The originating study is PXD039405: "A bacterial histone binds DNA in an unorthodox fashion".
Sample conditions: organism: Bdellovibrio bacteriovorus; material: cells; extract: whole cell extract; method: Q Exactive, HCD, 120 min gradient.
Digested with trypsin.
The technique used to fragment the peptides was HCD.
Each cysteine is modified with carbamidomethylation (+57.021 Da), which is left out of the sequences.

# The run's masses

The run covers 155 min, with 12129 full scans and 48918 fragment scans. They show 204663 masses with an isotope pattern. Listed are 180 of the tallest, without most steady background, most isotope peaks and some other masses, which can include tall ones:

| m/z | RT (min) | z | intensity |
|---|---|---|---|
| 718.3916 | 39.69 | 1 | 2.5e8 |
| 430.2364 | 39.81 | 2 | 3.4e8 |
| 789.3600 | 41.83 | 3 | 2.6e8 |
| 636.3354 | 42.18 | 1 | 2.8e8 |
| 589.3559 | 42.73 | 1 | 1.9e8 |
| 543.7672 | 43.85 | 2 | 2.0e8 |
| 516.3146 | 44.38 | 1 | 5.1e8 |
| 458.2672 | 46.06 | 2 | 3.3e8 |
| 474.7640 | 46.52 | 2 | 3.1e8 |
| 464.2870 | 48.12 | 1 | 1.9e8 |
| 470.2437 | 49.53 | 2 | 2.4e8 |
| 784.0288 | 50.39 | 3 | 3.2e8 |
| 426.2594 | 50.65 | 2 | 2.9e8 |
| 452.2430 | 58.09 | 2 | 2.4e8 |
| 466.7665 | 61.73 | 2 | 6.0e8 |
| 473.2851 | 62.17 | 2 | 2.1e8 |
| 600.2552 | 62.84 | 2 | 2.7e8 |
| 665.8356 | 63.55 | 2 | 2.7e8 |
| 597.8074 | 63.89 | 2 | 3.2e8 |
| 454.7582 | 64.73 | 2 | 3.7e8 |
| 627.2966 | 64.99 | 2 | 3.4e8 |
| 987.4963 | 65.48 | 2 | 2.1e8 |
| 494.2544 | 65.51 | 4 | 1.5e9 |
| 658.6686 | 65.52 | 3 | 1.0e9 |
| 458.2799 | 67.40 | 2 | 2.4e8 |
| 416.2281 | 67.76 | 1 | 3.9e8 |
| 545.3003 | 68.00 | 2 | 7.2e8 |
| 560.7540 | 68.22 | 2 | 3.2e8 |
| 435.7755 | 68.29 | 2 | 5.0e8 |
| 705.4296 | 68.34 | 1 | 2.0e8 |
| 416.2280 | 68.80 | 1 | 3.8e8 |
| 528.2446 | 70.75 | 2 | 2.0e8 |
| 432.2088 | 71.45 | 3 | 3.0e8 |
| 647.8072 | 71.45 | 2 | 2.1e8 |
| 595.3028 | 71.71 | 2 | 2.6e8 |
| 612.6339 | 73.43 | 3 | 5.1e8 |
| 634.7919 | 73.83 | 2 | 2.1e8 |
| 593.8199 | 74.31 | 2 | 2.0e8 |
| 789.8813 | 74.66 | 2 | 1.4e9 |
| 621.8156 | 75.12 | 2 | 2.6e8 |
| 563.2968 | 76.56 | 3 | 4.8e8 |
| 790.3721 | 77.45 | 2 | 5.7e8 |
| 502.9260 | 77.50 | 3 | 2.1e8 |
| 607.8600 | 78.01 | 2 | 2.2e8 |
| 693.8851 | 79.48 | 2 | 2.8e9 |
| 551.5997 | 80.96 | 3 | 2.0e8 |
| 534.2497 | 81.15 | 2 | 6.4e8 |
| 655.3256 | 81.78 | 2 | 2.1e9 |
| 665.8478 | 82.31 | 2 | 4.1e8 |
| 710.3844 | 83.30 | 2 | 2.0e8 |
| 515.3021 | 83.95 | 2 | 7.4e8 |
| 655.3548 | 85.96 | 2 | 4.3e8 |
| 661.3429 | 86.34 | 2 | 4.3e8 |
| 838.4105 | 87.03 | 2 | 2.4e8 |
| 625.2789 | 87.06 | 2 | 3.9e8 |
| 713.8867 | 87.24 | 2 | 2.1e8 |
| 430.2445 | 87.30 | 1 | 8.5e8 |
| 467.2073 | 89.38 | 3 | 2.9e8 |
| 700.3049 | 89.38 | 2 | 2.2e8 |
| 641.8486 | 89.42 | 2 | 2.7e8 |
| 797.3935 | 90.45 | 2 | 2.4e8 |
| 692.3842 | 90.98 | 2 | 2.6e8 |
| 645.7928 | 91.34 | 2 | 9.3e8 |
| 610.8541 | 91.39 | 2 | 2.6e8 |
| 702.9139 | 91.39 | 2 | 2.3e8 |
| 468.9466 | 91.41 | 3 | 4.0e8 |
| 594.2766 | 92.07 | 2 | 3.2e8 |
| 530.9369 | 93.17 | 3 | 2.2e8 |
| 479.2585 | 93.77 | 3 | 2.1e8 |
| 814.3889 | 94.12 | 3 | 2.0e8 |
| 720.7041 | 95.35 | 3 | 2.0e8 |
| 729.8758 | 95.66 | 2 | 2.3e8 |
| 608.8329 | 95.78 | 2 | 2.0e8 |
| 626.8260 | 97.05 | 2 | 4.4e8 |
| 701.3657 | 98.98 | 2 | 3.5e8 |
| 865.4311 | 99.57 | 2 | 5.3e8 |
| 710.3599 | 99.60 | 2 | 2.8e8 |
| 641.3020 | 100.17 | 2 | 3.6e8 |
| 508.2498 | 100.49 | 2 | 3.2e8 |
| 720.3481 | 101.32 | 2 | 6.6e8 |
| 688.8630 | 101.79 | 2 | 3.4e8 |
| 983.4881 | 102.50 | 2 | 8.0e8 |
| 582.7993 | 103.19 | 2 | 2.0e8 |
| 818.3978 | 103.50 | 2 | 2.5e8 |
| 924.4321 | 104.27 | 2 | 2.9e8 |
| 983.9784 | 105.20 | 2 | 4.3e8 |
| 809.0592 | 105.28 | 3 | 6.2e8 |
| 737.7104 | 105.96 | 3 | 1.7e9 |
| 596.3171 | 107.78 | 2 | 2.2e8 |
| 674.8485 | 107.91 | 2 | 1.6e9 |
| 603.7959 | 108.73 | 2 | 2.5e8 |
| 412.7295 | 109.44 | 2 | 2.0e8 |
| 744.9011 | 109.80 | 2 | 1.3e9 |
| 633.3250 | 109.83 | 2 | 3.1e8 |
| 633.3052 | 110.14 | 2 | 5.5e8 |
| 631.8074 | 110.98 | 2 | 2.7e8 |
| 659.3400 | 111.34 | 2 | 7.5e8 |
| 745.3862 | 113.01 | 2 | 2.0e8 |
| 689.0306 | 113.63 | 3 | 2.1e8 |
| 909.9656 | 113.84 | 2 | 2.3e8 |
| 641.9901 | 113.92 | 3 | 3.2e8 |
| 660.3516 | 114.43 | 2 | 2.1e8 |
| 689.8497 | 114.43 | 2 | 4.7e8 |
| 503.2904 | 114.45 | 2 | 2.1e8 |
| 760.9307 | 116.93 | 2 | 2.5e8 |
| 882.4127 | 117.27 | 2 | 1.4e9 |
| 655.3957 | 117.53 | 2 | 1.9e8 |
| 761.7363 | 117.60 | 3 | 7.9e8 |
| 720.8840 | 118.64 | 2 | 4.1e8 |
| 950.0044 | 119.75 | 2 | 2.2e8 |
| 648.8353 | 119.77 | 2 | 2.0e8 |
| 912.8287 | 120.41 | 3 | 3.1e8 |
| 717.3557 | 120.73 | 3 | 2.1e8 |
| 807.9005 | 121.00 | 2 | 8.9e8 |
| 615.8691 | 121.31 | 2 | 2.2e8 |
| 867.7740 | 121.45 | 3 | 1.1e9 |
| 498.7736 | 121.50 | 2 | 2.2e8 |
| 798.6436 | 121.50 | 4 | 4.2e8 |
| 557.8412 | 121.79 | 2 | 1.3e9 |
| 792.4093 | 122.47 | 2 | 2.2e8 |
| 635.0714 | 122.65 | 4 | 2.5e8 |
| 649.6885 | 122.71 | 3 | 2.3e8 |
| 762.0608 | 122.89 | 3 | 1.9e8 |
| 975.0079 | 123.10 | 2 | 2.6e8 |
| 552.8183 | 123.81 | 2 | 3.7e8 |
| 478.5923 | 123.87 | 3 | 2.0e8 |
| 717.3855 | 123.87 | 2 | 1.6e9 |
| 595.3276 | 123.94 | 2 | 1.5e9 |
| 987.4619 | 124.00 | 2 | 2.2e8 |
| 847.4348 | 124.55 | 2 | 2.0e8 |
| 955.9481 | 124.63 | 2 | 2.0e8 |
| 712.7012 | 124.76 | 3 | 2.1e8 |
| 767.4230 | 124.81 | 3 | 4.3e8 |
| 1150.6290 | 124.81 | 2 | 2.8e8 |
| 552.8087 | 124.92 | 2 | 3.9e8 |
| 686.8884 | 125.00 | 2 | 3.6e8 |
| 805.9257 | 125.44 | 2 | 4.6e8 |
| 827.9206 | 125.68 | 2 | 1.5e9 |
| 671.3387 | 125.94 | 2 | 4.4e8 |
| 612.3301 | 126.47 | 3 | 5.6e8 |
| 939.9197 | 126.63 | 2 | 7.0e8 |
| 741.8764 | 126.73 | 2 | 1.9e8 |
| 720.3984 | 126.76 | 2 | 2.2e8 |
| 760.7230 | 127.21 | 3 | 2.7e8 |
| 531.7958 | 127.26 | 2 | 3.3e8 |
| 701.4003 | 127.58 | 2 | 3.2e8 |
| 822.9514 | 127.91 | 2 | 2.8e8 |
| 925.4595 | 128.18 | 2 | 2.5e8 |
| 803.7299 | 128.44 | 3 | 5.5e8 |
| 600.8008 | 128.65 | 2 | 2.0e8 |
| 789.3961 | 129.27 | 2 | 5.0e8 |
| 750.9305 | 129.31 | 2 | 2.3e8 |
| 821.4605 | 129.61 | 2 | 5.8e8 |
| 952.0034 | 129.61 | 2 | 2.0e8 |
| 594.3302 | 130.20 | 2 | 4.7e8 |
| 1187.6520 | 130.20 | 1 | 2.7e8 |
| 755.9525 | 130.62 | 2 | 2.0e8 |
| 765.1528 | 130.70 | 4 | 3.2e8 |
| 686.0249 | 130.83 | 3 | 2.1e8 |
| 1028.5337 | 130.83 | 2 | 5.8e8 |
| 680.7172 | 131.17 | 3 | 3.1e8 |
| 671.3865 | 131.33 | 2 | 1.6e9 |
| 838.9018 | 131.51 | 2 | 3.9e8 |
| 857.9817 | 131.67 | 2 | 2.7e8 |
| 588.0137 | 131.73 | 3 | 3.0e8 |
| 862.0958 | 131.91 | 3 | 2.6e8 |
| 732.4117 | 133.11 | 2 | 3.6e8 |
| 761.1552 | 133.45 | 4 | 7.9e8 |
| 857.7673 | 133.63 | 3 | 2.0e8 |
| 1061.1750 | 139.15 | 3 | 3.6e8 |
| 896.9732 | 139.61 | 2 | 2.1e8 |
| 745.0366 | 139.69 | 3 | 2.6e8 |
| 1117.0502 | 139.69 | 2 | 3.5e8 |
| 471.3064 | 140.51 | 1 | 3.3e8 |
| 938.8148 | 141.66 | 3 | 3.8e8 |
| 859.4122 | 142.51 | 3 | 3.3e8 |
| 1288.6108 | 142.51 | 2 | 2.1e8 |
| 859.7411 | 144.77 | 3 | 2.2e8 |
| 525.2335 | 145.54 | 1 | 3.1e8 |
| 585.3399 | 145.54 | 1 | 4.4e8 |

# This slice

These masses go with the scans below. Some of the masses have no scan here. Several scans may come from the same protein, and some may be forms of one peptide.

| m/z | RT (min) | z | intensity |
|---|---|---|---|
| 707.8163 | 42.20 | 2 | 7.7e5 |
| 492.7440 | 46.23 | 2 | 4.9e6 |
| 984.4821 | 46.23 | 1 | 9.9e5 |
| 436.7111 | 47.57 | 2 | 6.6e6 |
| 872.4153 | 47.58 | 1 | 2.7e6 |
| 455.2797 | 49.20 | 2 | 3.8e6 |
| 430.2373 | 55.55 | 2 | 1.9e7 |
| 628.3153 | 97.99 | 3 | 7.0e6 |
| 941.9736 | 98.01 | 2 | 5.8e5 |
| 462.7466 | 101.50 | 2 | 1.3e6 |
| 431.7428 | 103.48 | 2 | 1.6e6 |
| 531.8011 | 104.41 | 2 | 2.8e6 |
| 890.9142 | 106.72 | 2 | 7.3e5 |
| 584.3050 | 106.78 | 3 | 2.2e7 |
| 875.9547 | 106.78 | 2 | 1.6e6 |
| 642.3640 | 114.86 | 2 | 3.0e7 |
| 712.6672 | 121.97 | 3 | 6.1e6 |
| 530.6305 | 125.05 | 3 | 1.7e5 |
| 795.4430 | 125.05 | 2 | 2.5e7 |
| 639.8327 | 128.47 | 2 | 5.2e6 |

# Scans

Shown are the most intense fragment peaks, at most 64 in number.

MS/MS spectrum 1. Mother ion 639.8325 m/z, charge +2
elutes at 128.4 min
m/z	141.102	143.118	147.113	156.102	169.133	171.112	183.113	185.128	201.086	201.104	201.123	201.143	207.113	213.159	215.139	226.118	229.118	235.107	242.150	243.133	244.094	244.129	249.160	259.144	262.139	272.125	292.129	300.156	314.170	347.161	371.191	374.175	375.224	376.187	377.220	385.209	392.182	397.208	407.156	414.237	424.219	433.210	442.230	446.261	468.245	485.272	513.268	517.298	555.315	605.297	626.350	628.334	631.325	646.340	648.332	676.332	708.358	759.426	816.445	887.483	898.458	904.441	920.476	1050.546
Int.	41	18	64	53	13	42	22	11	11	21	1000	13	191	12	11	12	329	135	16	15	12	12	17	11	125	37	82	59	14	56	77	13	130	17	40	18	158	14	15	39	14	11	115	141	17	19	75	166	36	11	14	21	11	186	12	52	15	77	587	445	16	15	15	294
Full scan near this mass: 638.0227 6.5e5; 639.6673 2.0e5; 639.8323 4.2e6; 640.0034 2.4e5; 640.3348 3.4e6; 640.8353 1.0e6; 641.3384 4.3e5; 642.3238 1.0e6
Suggested sequence: DIYAGLEAALDK, 99%
Ions assigned:
- int GL-CO, 143.118
- y1, 147.113
- int GL, 171.112
- int AL, 185.128
- int EA, 201.086
- a2, 201.123
- int YA-CO, 207.113
- int LE-CO, 215.139
- b2, 229.118
- int YA, 235.107
- int AGL, 242.150
- int LE, 243.133
- y2-H2O, 244.129
- y2, 262.139
- int EAA, 272.125
- int YAG, 292.129
- int GLE, 300.156
- int LEA, 314.170
- int AGLE, 371.191
- b3-H2O, 374.175
- y3, 375.224
- int LEAA, 385.209
- b3, 392.182
- y4, 446.261
- y5, 517.298
- y6-H2O, 628.334
- p-NH3^2, 631.325
- y6, 646.340
- y7, 759.426
- y8, 816.445
- y9, 887.483
- b9, 904.441
- y10, 1050.546

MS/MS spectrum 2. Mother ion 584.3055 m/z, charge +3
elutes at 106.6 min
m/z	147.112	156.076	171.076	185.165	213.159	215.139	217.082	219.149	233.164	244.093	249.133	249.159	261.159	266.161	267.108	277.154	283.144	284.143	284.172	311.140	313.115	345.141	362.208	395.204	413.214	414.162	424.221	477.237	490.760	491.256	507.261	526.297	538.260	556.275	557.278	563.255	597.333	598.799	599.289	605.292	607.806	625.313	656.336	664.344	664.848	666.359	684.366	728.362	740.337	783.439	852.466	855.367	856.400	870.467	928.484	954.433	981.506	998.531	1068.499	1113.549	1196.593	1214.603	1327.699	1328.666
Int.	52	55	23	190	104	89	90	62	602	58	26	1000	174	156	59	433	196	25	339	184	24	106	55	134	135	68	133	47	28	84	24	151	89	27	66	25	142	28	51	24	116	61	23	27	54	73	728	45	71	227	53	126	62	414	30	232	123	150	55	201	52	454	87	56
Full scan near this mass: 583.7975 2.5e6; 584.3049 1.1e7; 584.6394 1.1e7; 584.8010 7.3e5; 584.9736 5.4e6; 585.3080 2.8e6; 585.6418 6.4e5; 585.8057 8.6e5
Suggested sequence: IYFITDQSVSALEHK, 99%
Ions assigned:
- y1, 147.112
- int IT, 215.139
- int TD, 217.082
- int FI-CO, 233.164
- int DQ, 244.093
- a2, 249.159
- int FI, 261.159
- y2-H2O, 266.161
- int EH, 267.108
- b2, 277.154
- int YF-CO, 283.144
- y2, 284.172
- int YF, 311.140
- int TDQ, 345.141
- int FIT, 362.208
- y3-H2O, 395.204
- y3, 413.214
- b3, 424.221
- int FITD, 477.237
- y9-H2O^2, 490.760
- y9-NH3^2, 491.256
- y4, 526.297
- y10^2, 557.278
- y5, 597.333
- y11-H2O^2, 598.799
- y11-NH3^2, 599.289
- y11^2, 607.806
- y12^2, 664.344
- y6-H2O, 666.359
- y6, 684.366
- y7, 783.439
- y8-H2O, 852.466
- y8, 870.467
- y9-NH3, 981.506
- y9, 998.531
- y10, 1113.549
- y11-H2O, 1196.593
- y11, 1214.603
- y12, 1327.699

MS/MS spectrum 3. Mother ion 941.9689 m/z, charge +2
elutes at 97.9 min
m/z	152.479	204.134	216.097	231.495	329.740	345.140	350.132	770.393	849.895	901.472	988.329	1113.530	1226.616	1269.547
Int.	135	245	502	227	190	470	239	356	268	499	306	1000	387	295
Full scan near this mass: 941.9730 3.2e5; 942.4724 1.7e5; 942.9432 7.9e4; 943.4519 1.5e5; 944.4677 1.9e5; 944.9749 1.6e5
Suggested sequence: SQELAQIIACHEALDGK, 90%
Ions assigned:
- y2, 204.134
- b2, 216.097
- b3, 345.140
- b7, 770.393
- y10, 1113.530
- y11, 1226.616

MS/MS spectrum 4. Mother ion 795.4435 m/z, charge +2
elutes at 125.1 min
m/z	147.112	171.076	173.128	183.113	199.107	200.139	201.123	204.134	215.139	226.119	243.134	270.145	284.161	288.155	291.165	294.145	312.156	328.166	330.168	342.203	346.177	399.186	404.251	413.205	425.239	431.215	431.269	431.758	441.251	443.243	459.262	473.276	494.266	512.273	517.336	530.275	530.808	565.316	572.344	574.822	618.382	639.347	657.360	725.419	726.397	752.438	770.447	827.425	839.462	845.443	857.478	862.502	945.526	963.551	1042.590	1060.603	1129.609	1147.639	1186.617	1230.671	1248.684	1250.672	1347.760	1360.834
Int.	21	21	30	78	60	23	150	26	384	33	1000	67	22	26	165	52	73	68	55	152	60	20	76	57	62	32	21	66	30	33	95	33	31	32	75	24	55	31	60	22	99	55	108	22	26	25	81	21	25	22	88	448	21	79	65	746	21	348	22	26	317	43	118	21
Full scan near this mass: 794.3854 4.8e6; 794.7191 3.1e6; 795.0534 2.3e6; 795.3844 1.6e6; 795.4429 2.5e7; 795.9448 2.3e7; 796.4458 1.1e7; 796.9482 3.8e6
Suggested sequence: LEVTSPTPFTLISGK, 99%
Ions assigned:
- y1, 147.112
- int VT-CO, 173.128
- int VT-H2O, 183.113
- int PT, 199.107
- int VT, 201.123
- y2, 204.134
- a2, 215.139
- b2, 243.134
- int VTS-H2O, 270.145
- int VTS, 288.155
- y3, 291.165
- int EVT-H2O, 312.156
- int TPF-H2O, 328.166
- int EVT, 330.168
- b3, 342.203
- int TPF, 346.177
- y4, 404.251
- b4-H2O, 425.239
- y8^2, 431.758
- b4, 443.243
- int PFTL, 459.262
- y9-H2O^2, 473.276
- b5-H2O, 512.273
- y5, 517.336
- b5, 530.275
- y10^2, 530.808
- y11-H2O^2, 565.316
- int PFTLI, 572.344
- y6, 618.382
- int PTPFTL, 657.360
- y8, 862.502
- y9-H2O, 945.526
- y9, 963.551
- y10-H2O, 1042.590
- y10, 1060.603
- y11-H2O, 1129.609
- y11, 1147.639
- b11, 1186.617
- y12-H2O, 1230.671
- y12, 1248.684
- y13, 1347.760

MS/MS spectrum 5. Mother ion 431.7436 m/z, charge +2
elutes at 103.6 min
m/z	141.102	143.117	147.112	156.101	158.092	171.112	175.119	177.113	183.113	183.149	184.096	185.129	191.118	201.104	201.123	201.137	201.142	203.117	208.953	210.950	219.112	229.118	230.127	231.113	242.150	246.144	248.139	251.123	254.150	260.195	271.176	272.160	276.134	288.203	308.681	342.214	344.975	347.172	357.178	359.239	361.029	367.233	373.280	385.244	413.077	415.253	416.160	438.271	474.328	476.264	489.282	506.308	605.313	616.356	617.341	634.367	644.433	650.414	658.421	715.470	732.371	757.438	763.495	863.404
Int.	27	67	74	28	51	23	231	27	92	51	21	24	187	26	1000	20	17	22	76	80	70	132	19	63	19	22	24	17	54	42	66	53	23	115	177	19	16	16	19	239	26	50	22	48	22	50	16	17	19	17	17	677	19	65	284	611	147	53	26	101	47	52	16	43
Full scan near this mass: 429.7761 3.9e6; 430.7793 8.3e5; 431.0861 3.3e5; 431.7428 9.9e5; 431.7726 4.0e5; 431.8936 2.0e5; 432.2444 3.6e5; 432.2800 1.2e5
Suggested sequence: DLQFALR, 99%
Ions assigned:
- y1-NH3, 158.092
- y1, 175.119
- int AL, 185.129
- a2, 201.123
- b2, 229.118
- int LQ, 242.150
- y2-NH3, 271.176
- y2, 288.203
- y3-NH3, 342.214
- int QFA, 347.172
- b3, 357.178
- y3, 359.239
- y4-NH3, 489.282
- y4, 506.308
- y5-NH3, 617.341
- y5, 634.367
Likely co-fragmented peptide: FAGLTLIK/2 at m/z 431.77, with y1 147.112, b2 219.112, y2 260.195, b3 276.134, y3 373.280, y4 474.328, y6 644.433, y7 715.470

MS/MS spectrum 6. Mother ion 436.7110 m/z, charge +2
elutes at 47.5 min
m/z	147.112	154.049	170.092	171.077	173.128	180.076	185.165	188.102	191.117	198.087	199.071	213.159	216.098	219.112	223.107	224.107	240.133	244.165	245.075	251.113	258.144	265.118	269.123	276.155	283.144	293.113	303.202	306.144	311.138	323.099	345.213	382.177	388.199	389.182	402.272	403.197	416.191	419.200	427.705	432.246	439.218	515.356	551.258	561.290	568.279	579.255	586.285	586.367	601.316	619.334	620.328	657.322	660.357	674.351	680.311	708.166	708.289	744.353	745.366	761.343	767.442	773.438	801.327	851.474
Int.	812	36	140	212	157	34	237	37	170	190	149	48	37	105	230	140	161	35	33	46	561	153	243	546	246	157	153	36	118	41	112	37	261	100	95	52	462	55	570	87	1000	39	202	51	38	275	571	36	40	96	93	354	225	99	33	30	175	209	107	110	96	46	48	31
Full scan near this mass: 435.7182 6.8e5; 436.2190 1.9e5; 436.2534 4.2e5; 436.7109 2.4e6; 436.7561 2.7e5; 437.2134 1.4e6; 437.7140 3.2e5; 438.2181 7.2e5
Suggested sequence: QSAFYEK, 99%
Ions assigned:
- y1, 147.112
- a2, 188.102
- int AF-CO, 191.117
- b2-H2O, 198.087
- b2-NH3, 199.071
- b2, 216.098
- int AF, 219.112
- y2-H2O, 258.144
- int YE-CO, 265.118
- b3-H2O, 269.123
- y2, 276.155
- int FY-CO, 283.144
- int YE, 293.113
- int SAF, 306.144
- int FY, 311.138
- int AFY, 382.177
- b4-H2O, 416.191
- p-H2O^2, 427.705
- y3, 439.218
- y4-H2O, 568.279
- b5-H2O, 579.255
- y4, 586.285
- y5, 657.322
- y6, 744.353

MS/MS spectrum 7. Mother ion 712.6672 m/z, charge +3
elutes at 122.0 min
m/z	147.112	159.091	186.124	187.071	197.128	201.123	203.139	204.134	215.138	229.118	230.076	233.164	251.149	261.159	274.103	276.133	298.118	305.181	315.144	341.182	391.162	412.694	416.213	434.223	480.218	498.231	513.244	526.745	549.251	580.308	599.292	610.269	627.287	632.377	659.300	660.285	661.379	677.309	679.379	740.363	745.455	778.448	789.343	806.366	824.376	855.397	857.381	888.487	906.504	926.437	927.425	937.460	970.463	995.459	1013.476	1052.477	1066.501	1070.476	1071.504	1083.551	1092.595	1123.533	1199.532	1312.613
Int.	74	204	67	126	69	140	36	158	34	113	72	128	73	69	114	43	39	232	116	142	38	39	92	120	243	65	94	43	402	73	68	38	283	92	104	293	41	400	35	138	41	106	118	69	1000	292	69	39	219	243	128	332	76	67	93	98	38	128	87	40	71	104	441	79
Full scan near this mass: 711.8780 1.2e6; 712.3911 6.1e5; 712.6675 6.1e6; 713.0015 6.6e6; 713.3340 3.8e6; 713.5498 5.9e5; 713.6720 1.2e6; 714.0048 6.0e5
Suggested sequence: NDIHFLDASGELFQDETGK, 99%
Ions assigned:
- y1, 147.112
- y2-H2O, 186.124
- int DA, 187.071
- int DI-CO, 201.123
- y2, 204.134
- int DI, 229.118
- b2, 230.076
- int FL-CO, 233.164
- int IH, 251.149
- int FL, 261.159
- int DAS, 274.103
- int FQ, 276.133
- y3, 305.181
- int FQD, 391.162
- y7^2, 412.694
- y4-H2O, 416.213
- y4, 434.223
- b4, 480.218
- b9-H2O^2, 498.231
- int DIHF, 513.244
- b10-H2O^2, 526.745
- y5, 549.251
- a5, 599.292
- b5, 627.287
- y6-H2O, 659.300
- y6-NH3, 660.285
- y6, 677.309
- b6, 740.363
- y7-H2O, 806.366
- y7, 824.376
- b7, 855.397
- b8, 926.437
- y8, 937.460
- b9, 1013.476
- b10-H2O, 1052.477
- y9, 1066.501
- b10, 1070.476
- y10, 1123.533
- b11, 1199.532
- b12, 1312.613

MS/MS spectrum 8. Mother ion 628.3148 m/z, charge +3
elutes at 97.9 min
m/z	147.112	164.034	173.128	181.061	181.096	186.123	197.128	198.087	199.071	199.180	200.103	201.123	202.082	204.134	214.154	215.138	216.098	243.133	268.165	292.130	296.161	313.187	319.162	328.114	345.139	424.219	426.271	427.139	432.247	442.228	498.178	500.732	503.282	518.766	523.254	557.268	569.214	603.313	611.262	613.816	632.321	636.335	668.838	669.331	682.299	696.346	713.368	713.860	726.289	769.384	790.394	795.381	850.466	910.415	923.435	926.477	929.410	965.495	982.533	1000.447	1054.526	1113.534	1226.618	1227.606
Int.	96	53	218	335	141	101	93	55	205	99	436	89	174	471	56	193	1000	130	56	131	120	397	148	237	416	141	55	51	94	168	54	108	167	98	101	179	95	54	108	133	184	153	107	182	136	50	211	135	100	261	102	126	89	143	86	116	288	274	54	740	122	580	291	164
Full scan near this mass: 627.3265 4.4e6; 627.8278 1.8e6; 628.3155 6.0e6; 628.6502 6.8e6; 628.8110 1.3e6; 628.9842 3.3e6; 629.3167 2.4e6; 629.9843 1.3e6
Same neutral mass as scan 3, at another charge and at about the same time. The peaks in common include scan 3's b2, b3, y2, y10 and y11.
Suggested sequence: SQELAQIIACHEALDGK, 99%
Ions assigned:
- y1, 147.112
- y2-H2O, 186.123
- b2-H2O, 198.087
- b2-NH3, 199.071
- int AQ, 200.103
- y2, 204.134
- int EL-CO, 215.138
- b2, 216.098
- int EL, 243.133
- int LAQ, 313.187
- y3, 319.162
- b3-NH3, 328.114
- b3, 345.139
- int LAQI, 426.271
- int CHE, 427.139
- y4, 432.247
- int QELA, 442.228
- int ACHE, 498.178
- y9^2, 500.732
- y5, 503.282
- y10^2, 557.268
- y11^2, 613.816
- y6, 632.321
- y12-H2O^2, 668.838
- y12-NH3^2, 669.331
- y13^2, 713.368
- y7, 769.384
- y8, 929.410
- y9, 1000.447
- y10, 1113.534
- y11, 1226.618

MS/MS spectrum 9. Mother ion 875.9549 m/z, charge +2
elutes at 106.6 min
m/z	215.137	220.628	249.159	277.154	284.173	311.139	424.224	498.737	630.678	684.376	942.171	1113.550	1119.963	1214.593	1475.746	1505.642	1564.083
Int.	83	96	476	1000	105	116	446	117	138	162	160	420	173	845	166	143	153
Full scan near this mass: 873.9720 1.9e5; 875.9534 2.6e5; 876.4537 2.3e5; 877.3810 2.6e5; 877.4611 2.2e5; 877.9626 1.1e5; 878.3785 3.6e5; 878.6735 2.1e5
Same neutral mass as scan 2, in a different charge state and at about the same time. Shared peaks include that scan's b2, b3, y2, y6, y10 and y11.
Suggested sequence: IYFITDQSVSALEHK, 90%
Ions assigned:
- int IT, 215.137
- a2, 249.159
- b2, 277.154
- y2, 284.173
- int YF, 311.139
- b3, 424.224
- y6, 684.376
- y10, 1113.550
- y11, 1214.593

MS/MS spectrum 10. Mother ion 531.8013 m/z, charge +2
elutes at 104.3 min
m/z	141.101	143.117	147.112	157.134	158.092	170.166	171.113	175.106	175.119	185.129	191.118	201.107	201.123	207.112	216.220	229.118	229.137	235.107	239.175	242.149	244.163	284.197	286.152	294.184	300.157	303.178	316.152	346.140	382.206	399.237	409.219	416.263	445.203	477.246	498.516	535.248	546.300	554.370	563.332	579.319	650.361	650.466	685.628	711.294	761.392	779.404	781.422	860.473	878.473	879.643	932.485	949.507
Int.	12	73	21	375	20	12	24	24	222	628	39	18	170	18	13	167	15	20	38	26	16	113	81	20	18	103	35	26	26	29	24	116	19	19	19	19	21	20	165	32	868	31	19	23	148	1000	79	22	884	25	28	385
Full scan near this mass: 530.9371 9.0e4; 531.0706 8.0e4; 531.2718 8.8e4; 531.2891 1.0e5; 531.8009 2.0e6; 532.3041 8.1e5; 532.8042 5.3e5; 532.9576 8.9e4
Suggested sequence: LAVESFLQR, 99%
Ions assigned:
- int AV-CO, 143.117
- a2, 157.134
- y1-NH3, 158.092
- int AV, 171.113
- y1, 175.119
- b2, 185.129
- int VE-CO, 201.123
- int SF-CO, 207.112
- int VE, 229.118
- int SF, 235.107
- int LQ, 242.149
- b3, 284.197
- y2-NH3, 286.152
- int AVE, 300.157
- y2, 303.178
- int VES, 316.152
- y3-NH3, 399.237
- y3, 416.263
- y4-NH3, 546.300
- y4, 563.332
- y5, 650.361
- y6-H2O, 761.392
- y6, 779.404
- y7, 878.473
- y8-NH3, 932.485
- y8, 949.507

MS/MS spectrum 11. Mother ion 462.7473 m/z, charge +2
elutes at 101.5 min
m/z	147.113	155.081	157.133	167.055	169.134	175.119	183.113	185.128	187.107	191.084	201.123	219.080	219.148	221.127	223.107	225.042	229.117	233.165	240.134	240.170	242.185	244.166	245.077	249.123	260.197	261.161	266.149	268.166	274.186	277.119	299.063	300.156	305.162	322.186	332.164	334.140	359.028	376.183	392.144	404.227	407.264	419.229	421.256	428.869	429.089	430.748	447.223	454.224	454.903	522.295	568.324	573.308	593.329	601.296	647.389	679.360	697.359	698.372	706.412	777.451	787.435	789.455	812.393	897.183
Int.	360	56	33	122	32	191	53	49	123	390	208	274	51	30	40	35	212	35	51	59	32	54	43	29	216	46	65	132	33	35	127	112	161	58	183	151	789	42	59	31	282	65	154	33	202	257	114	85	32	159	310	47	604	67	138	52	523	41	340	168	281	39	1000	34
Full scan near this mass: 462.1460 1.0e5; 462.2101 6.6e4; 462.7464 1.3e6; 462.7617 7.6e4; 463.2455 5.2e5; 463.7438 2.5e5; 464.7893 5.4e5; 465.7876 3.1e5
Suggested sequence: M[+15.9949]AIADFLK, 99%
Ions assigned:
- y1, 147.113
- b2-CH4SO, 155.081
- a2, 191.084
- b2, 219.080
- y2-H2O, 242.185
- y2, 260.197
- b3-CH4SO, 268.166
- int IAD, 300.156
- b3, 332.164
- int ADF, 334.140
- y3, 407.264
- p-CH4SO^2, 430.748
- int IADF, 447.223
- y4, 522.295
- y5, 593.329
- b6-CH4SO, 601.296
- y6, 706.412
- y7, 777.451

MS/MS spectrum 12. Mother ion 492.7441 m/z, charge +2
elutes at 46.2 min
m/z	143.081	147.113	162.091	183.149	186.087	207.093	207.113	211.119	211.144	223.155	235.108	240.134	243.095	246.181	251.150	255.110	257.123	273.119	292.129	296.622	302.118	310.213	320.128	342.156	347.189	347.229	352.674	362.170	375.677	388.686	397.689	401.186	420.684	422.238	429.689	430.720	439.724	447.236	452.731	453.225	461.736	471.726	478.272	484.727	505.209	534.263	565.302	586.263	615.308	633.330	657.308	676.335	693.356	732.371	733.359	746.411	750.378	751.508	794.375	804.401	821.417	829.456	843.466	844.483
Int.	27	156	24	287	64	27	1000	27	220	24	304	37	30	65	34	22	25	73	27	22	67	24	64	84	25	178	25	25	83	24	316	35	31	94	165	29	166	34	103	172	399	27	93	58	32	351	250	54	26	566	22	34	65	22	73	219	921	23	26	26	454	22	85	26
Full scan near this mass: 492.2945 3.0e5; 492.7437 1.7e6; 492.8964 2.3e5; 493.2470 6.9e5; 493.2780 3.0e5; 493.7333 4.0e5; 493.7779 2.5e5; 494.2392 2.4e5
Suggested sequence: YAGQSMTVK, 99%
Ions assigned:
- y1, 147.113
- int GQ, 186.087
- a2, 207.113
- b2, 235.108
- y2, 246.181
- int GQS-H2O, 255.110
- int AGQ, 257.123
- int GQS, 273.119
- b3, 292.129
- int SMT-H2O, 302.118
- int SMT, 320.128
- y3, 347.229
- y4, 478.272
- y5, 565.302
- y6-NH3, 676.335
- y6, 693.356
- y7-H2O, 732.371
- y7-NH3, 733.359
- y7, 750.378
- y8, 821.417
Likely co-fragmented peptide: AAPLVSGNTR/2 at m/z 493.27, with b2 143.081, b3 240.134, y5 534.263, y6 633.330, y7 746.411, y8 843.466

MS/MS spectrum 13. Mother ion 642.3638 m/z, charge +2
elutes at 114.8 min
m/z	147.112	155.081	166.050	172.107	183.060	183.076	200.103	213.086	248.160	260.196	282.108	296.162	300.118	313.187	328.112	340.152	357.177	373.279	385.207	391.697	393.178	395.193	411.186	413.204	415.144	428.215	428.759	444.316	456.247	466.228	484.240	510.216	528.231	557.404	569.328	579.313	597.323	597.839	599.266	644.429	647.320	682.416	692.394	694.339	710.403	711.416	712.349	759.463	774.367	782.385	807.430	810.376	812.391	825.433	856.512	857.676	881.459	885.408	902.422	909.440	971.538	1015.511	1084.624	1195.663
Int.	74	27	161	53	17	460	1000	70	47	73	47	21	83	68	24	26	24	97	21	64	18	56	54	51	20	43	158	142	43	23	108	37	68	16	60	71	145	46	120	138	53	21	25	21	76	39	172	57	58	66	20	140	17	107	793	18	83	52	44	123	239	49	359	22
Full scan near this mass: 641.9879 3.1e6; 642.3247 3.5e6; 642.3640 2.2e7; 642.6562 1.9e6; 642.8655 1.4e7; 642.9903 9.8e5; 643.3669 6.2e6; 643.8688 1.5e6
Suggested sequence: AQLDPDSIALLK, 99%
Ions assigned:
- y1, 147.112
- a2, 172.107
- b2-NH3, 183.076
- b2, 200.103
- int DP, 213.086
- y2, 260.196
- int PDS-H2O, 282.108
- b3-NH3, 296.162
- int PDS, 300.118
- b3, 313.187
- int DPD, 328.112
- int QLD, 357.177
- y3, 373.279
- b4-NH3, 411.186
- int PDSI, 413.204
- int DPDS, 415.144
- b4, 428.215
- y8^2, 428.759
- y4, 444.316
- int PDSIA, 484.240
- y5, 557.404
- int PDSIAL, 597.323
- y11-H2O^2, 597.839
- y6, 644.429
- y7, 759.463
- y8, 856.512
- y9, 971.538
- y10, 1084.624
- y11-NH3, 1195.663
Likely co-fragmented peptide: VDREFYVLQSEFYTK/3 at m/z 641.99, with y2 248.160, y6 774.367, b6 810.376, y7 902.422, b7 909.440, y8 1015.511

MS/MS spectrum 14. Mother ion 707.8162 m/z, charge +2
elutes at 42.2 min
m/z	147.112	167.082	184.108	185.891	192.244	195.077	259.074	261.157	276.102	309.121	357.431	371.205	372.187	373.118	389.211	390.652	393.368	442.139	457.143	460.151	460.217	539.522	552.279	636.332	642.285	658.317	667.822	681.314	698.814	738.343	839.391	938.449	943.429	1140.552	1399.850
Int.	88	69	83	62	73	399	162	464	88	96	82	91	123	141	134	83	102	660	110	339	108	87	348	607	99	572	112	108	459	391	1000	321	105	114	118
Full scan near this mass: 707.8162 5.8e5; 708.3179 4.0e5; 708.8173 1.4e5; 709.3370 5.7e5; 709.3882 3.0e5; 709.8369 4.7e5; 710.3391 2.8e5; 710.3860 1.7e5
Suggested sequence: QM[+15.9949]NSVTGEYQNK, 99%
Ions assigned:
- y1, 147.112
- b2-NH3, 259.074
- y2, 261.157
- b2, 276.102
- y3-H2O, 371.205
- y3-NH3, 372.187
- b3-NH3, 373.118
- y3, 389.211
- b4-NH3, 460.151
- y4, 552.279
- y5, 681.314
- p-H2O^2, 698.814
- y6, 738.343
- y7, 839.391
- y8, 938.449

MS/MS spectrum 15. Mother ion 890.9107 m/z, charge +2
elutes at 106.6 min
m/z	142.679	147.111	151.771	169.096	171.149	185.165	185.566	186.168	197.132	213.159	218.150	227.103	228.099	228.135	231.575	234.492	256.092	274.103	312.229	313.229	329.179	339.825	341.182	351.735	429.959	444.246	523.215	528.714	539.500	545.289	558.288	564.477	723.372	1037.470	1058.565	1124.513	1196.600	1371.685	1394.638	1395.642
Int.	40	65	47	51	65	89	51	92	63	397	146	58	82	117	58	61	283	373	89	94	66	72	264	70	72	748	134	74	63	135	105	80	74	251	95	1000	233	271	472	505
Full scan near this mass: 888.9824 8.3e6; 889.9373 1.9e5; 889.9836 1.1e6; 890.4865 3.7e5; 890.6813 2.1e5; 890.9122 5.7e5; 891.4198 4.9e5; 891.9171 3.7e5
Suggested sequence: DGTIGNVSFDETTPEAK, 90%
Ions assigned:
- y1, 147.111
- y2, 218.150
- int PE, 227.103
- b3-H2O, 256.092
- b3, 274.103
- y3-H2O, 329.179
- y4, 444.246
- y5, 545.289
- y9, 1037.470
- y10, 1124.513
- y13, 1394.638
- y13 isotope, 1395.642

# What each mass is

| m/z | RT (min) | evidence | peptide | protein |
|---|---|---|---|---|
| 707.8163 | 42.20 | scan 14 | QM[+15.9949]NSVTGEYQNK | Uncharacterized protein (Q6MKK5) |
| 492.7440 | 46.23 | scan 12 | YAGQSMTVK | Uncharacterized protein (Q6MKK5) |
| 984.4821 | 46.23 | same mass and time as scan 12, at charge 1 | YAGQSMTVK | Uncharacterized protein (Q6MKK5) |
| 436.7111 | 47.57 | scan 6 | QSAFYEK | Uncharacterized protein (Q6MKK5) |
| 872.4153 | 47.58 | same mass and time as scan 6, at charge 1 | QSAFYEK | Uncharacterized protein (Q6MKK5) |
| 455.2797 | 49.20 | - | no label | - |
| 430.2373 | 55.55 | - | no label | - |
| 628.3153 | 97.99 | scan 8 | SQELAQIIACHEALDGK | Uncharacterized protein (Q6MKK5) |
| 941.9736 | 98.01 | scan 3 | SQELAQIIACHEALDGK | Uncharacterized protein (Q6MKK5) |
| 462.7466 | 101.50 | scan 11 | M[+15.9949]AIADFLK | fmt |
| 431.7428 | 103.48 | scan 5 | DLQFALR | hyuA |
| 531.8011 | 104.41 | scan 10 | LAVESFLQR | hyuA |
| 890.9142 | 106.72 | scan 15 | DGTIGNVSFDETTPEAK | Uncharacterized protein (Q6MKK5) |
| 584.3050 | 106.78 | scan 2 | IYFITDQSVSALEHK | Uncharacterized protein (Q6MKK5) |
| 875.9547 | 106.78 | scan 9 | IYFITDQSVSALEHK | Uncharacterized protein (Q6MKK5) |
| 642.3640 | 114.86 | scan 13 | AQLDPDSIALLK | Uncharacterized protein (Q6MKK5) |
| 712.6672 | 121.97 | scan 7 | NDIHFLDASGELFQDETGK | hyuA |
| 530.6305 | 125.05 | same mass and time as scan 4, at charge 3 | LEVTSPTPFTLISGK | Uncharacterized protein (Q6MKK5) |
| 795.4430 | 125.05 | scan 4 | LEVTSPTPFTLISGK | Uncharacterized protein (Q6MKK5) |
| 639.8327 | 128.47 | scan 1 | DIYAGLEAALDK | hyuA |

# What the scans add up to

- Scans 1, 5, 7 and 10: 4 peptides of Hydantoin utilization protein (hyuA, Q6MP10). These scans cover residues 100-106, 201-231 and 392-400 of its 450 residues.
- Scans 2, 3, 4, 6, 8, 9, 12, 13, 14 and 15: 8 peptides of Uncharacterized protein (Bd2383, Q6MKK5). These scans cover residues 31-47, 55-69, 71-94, 111-127, 135-146, 152-163 and 191-197 of its 215 residues.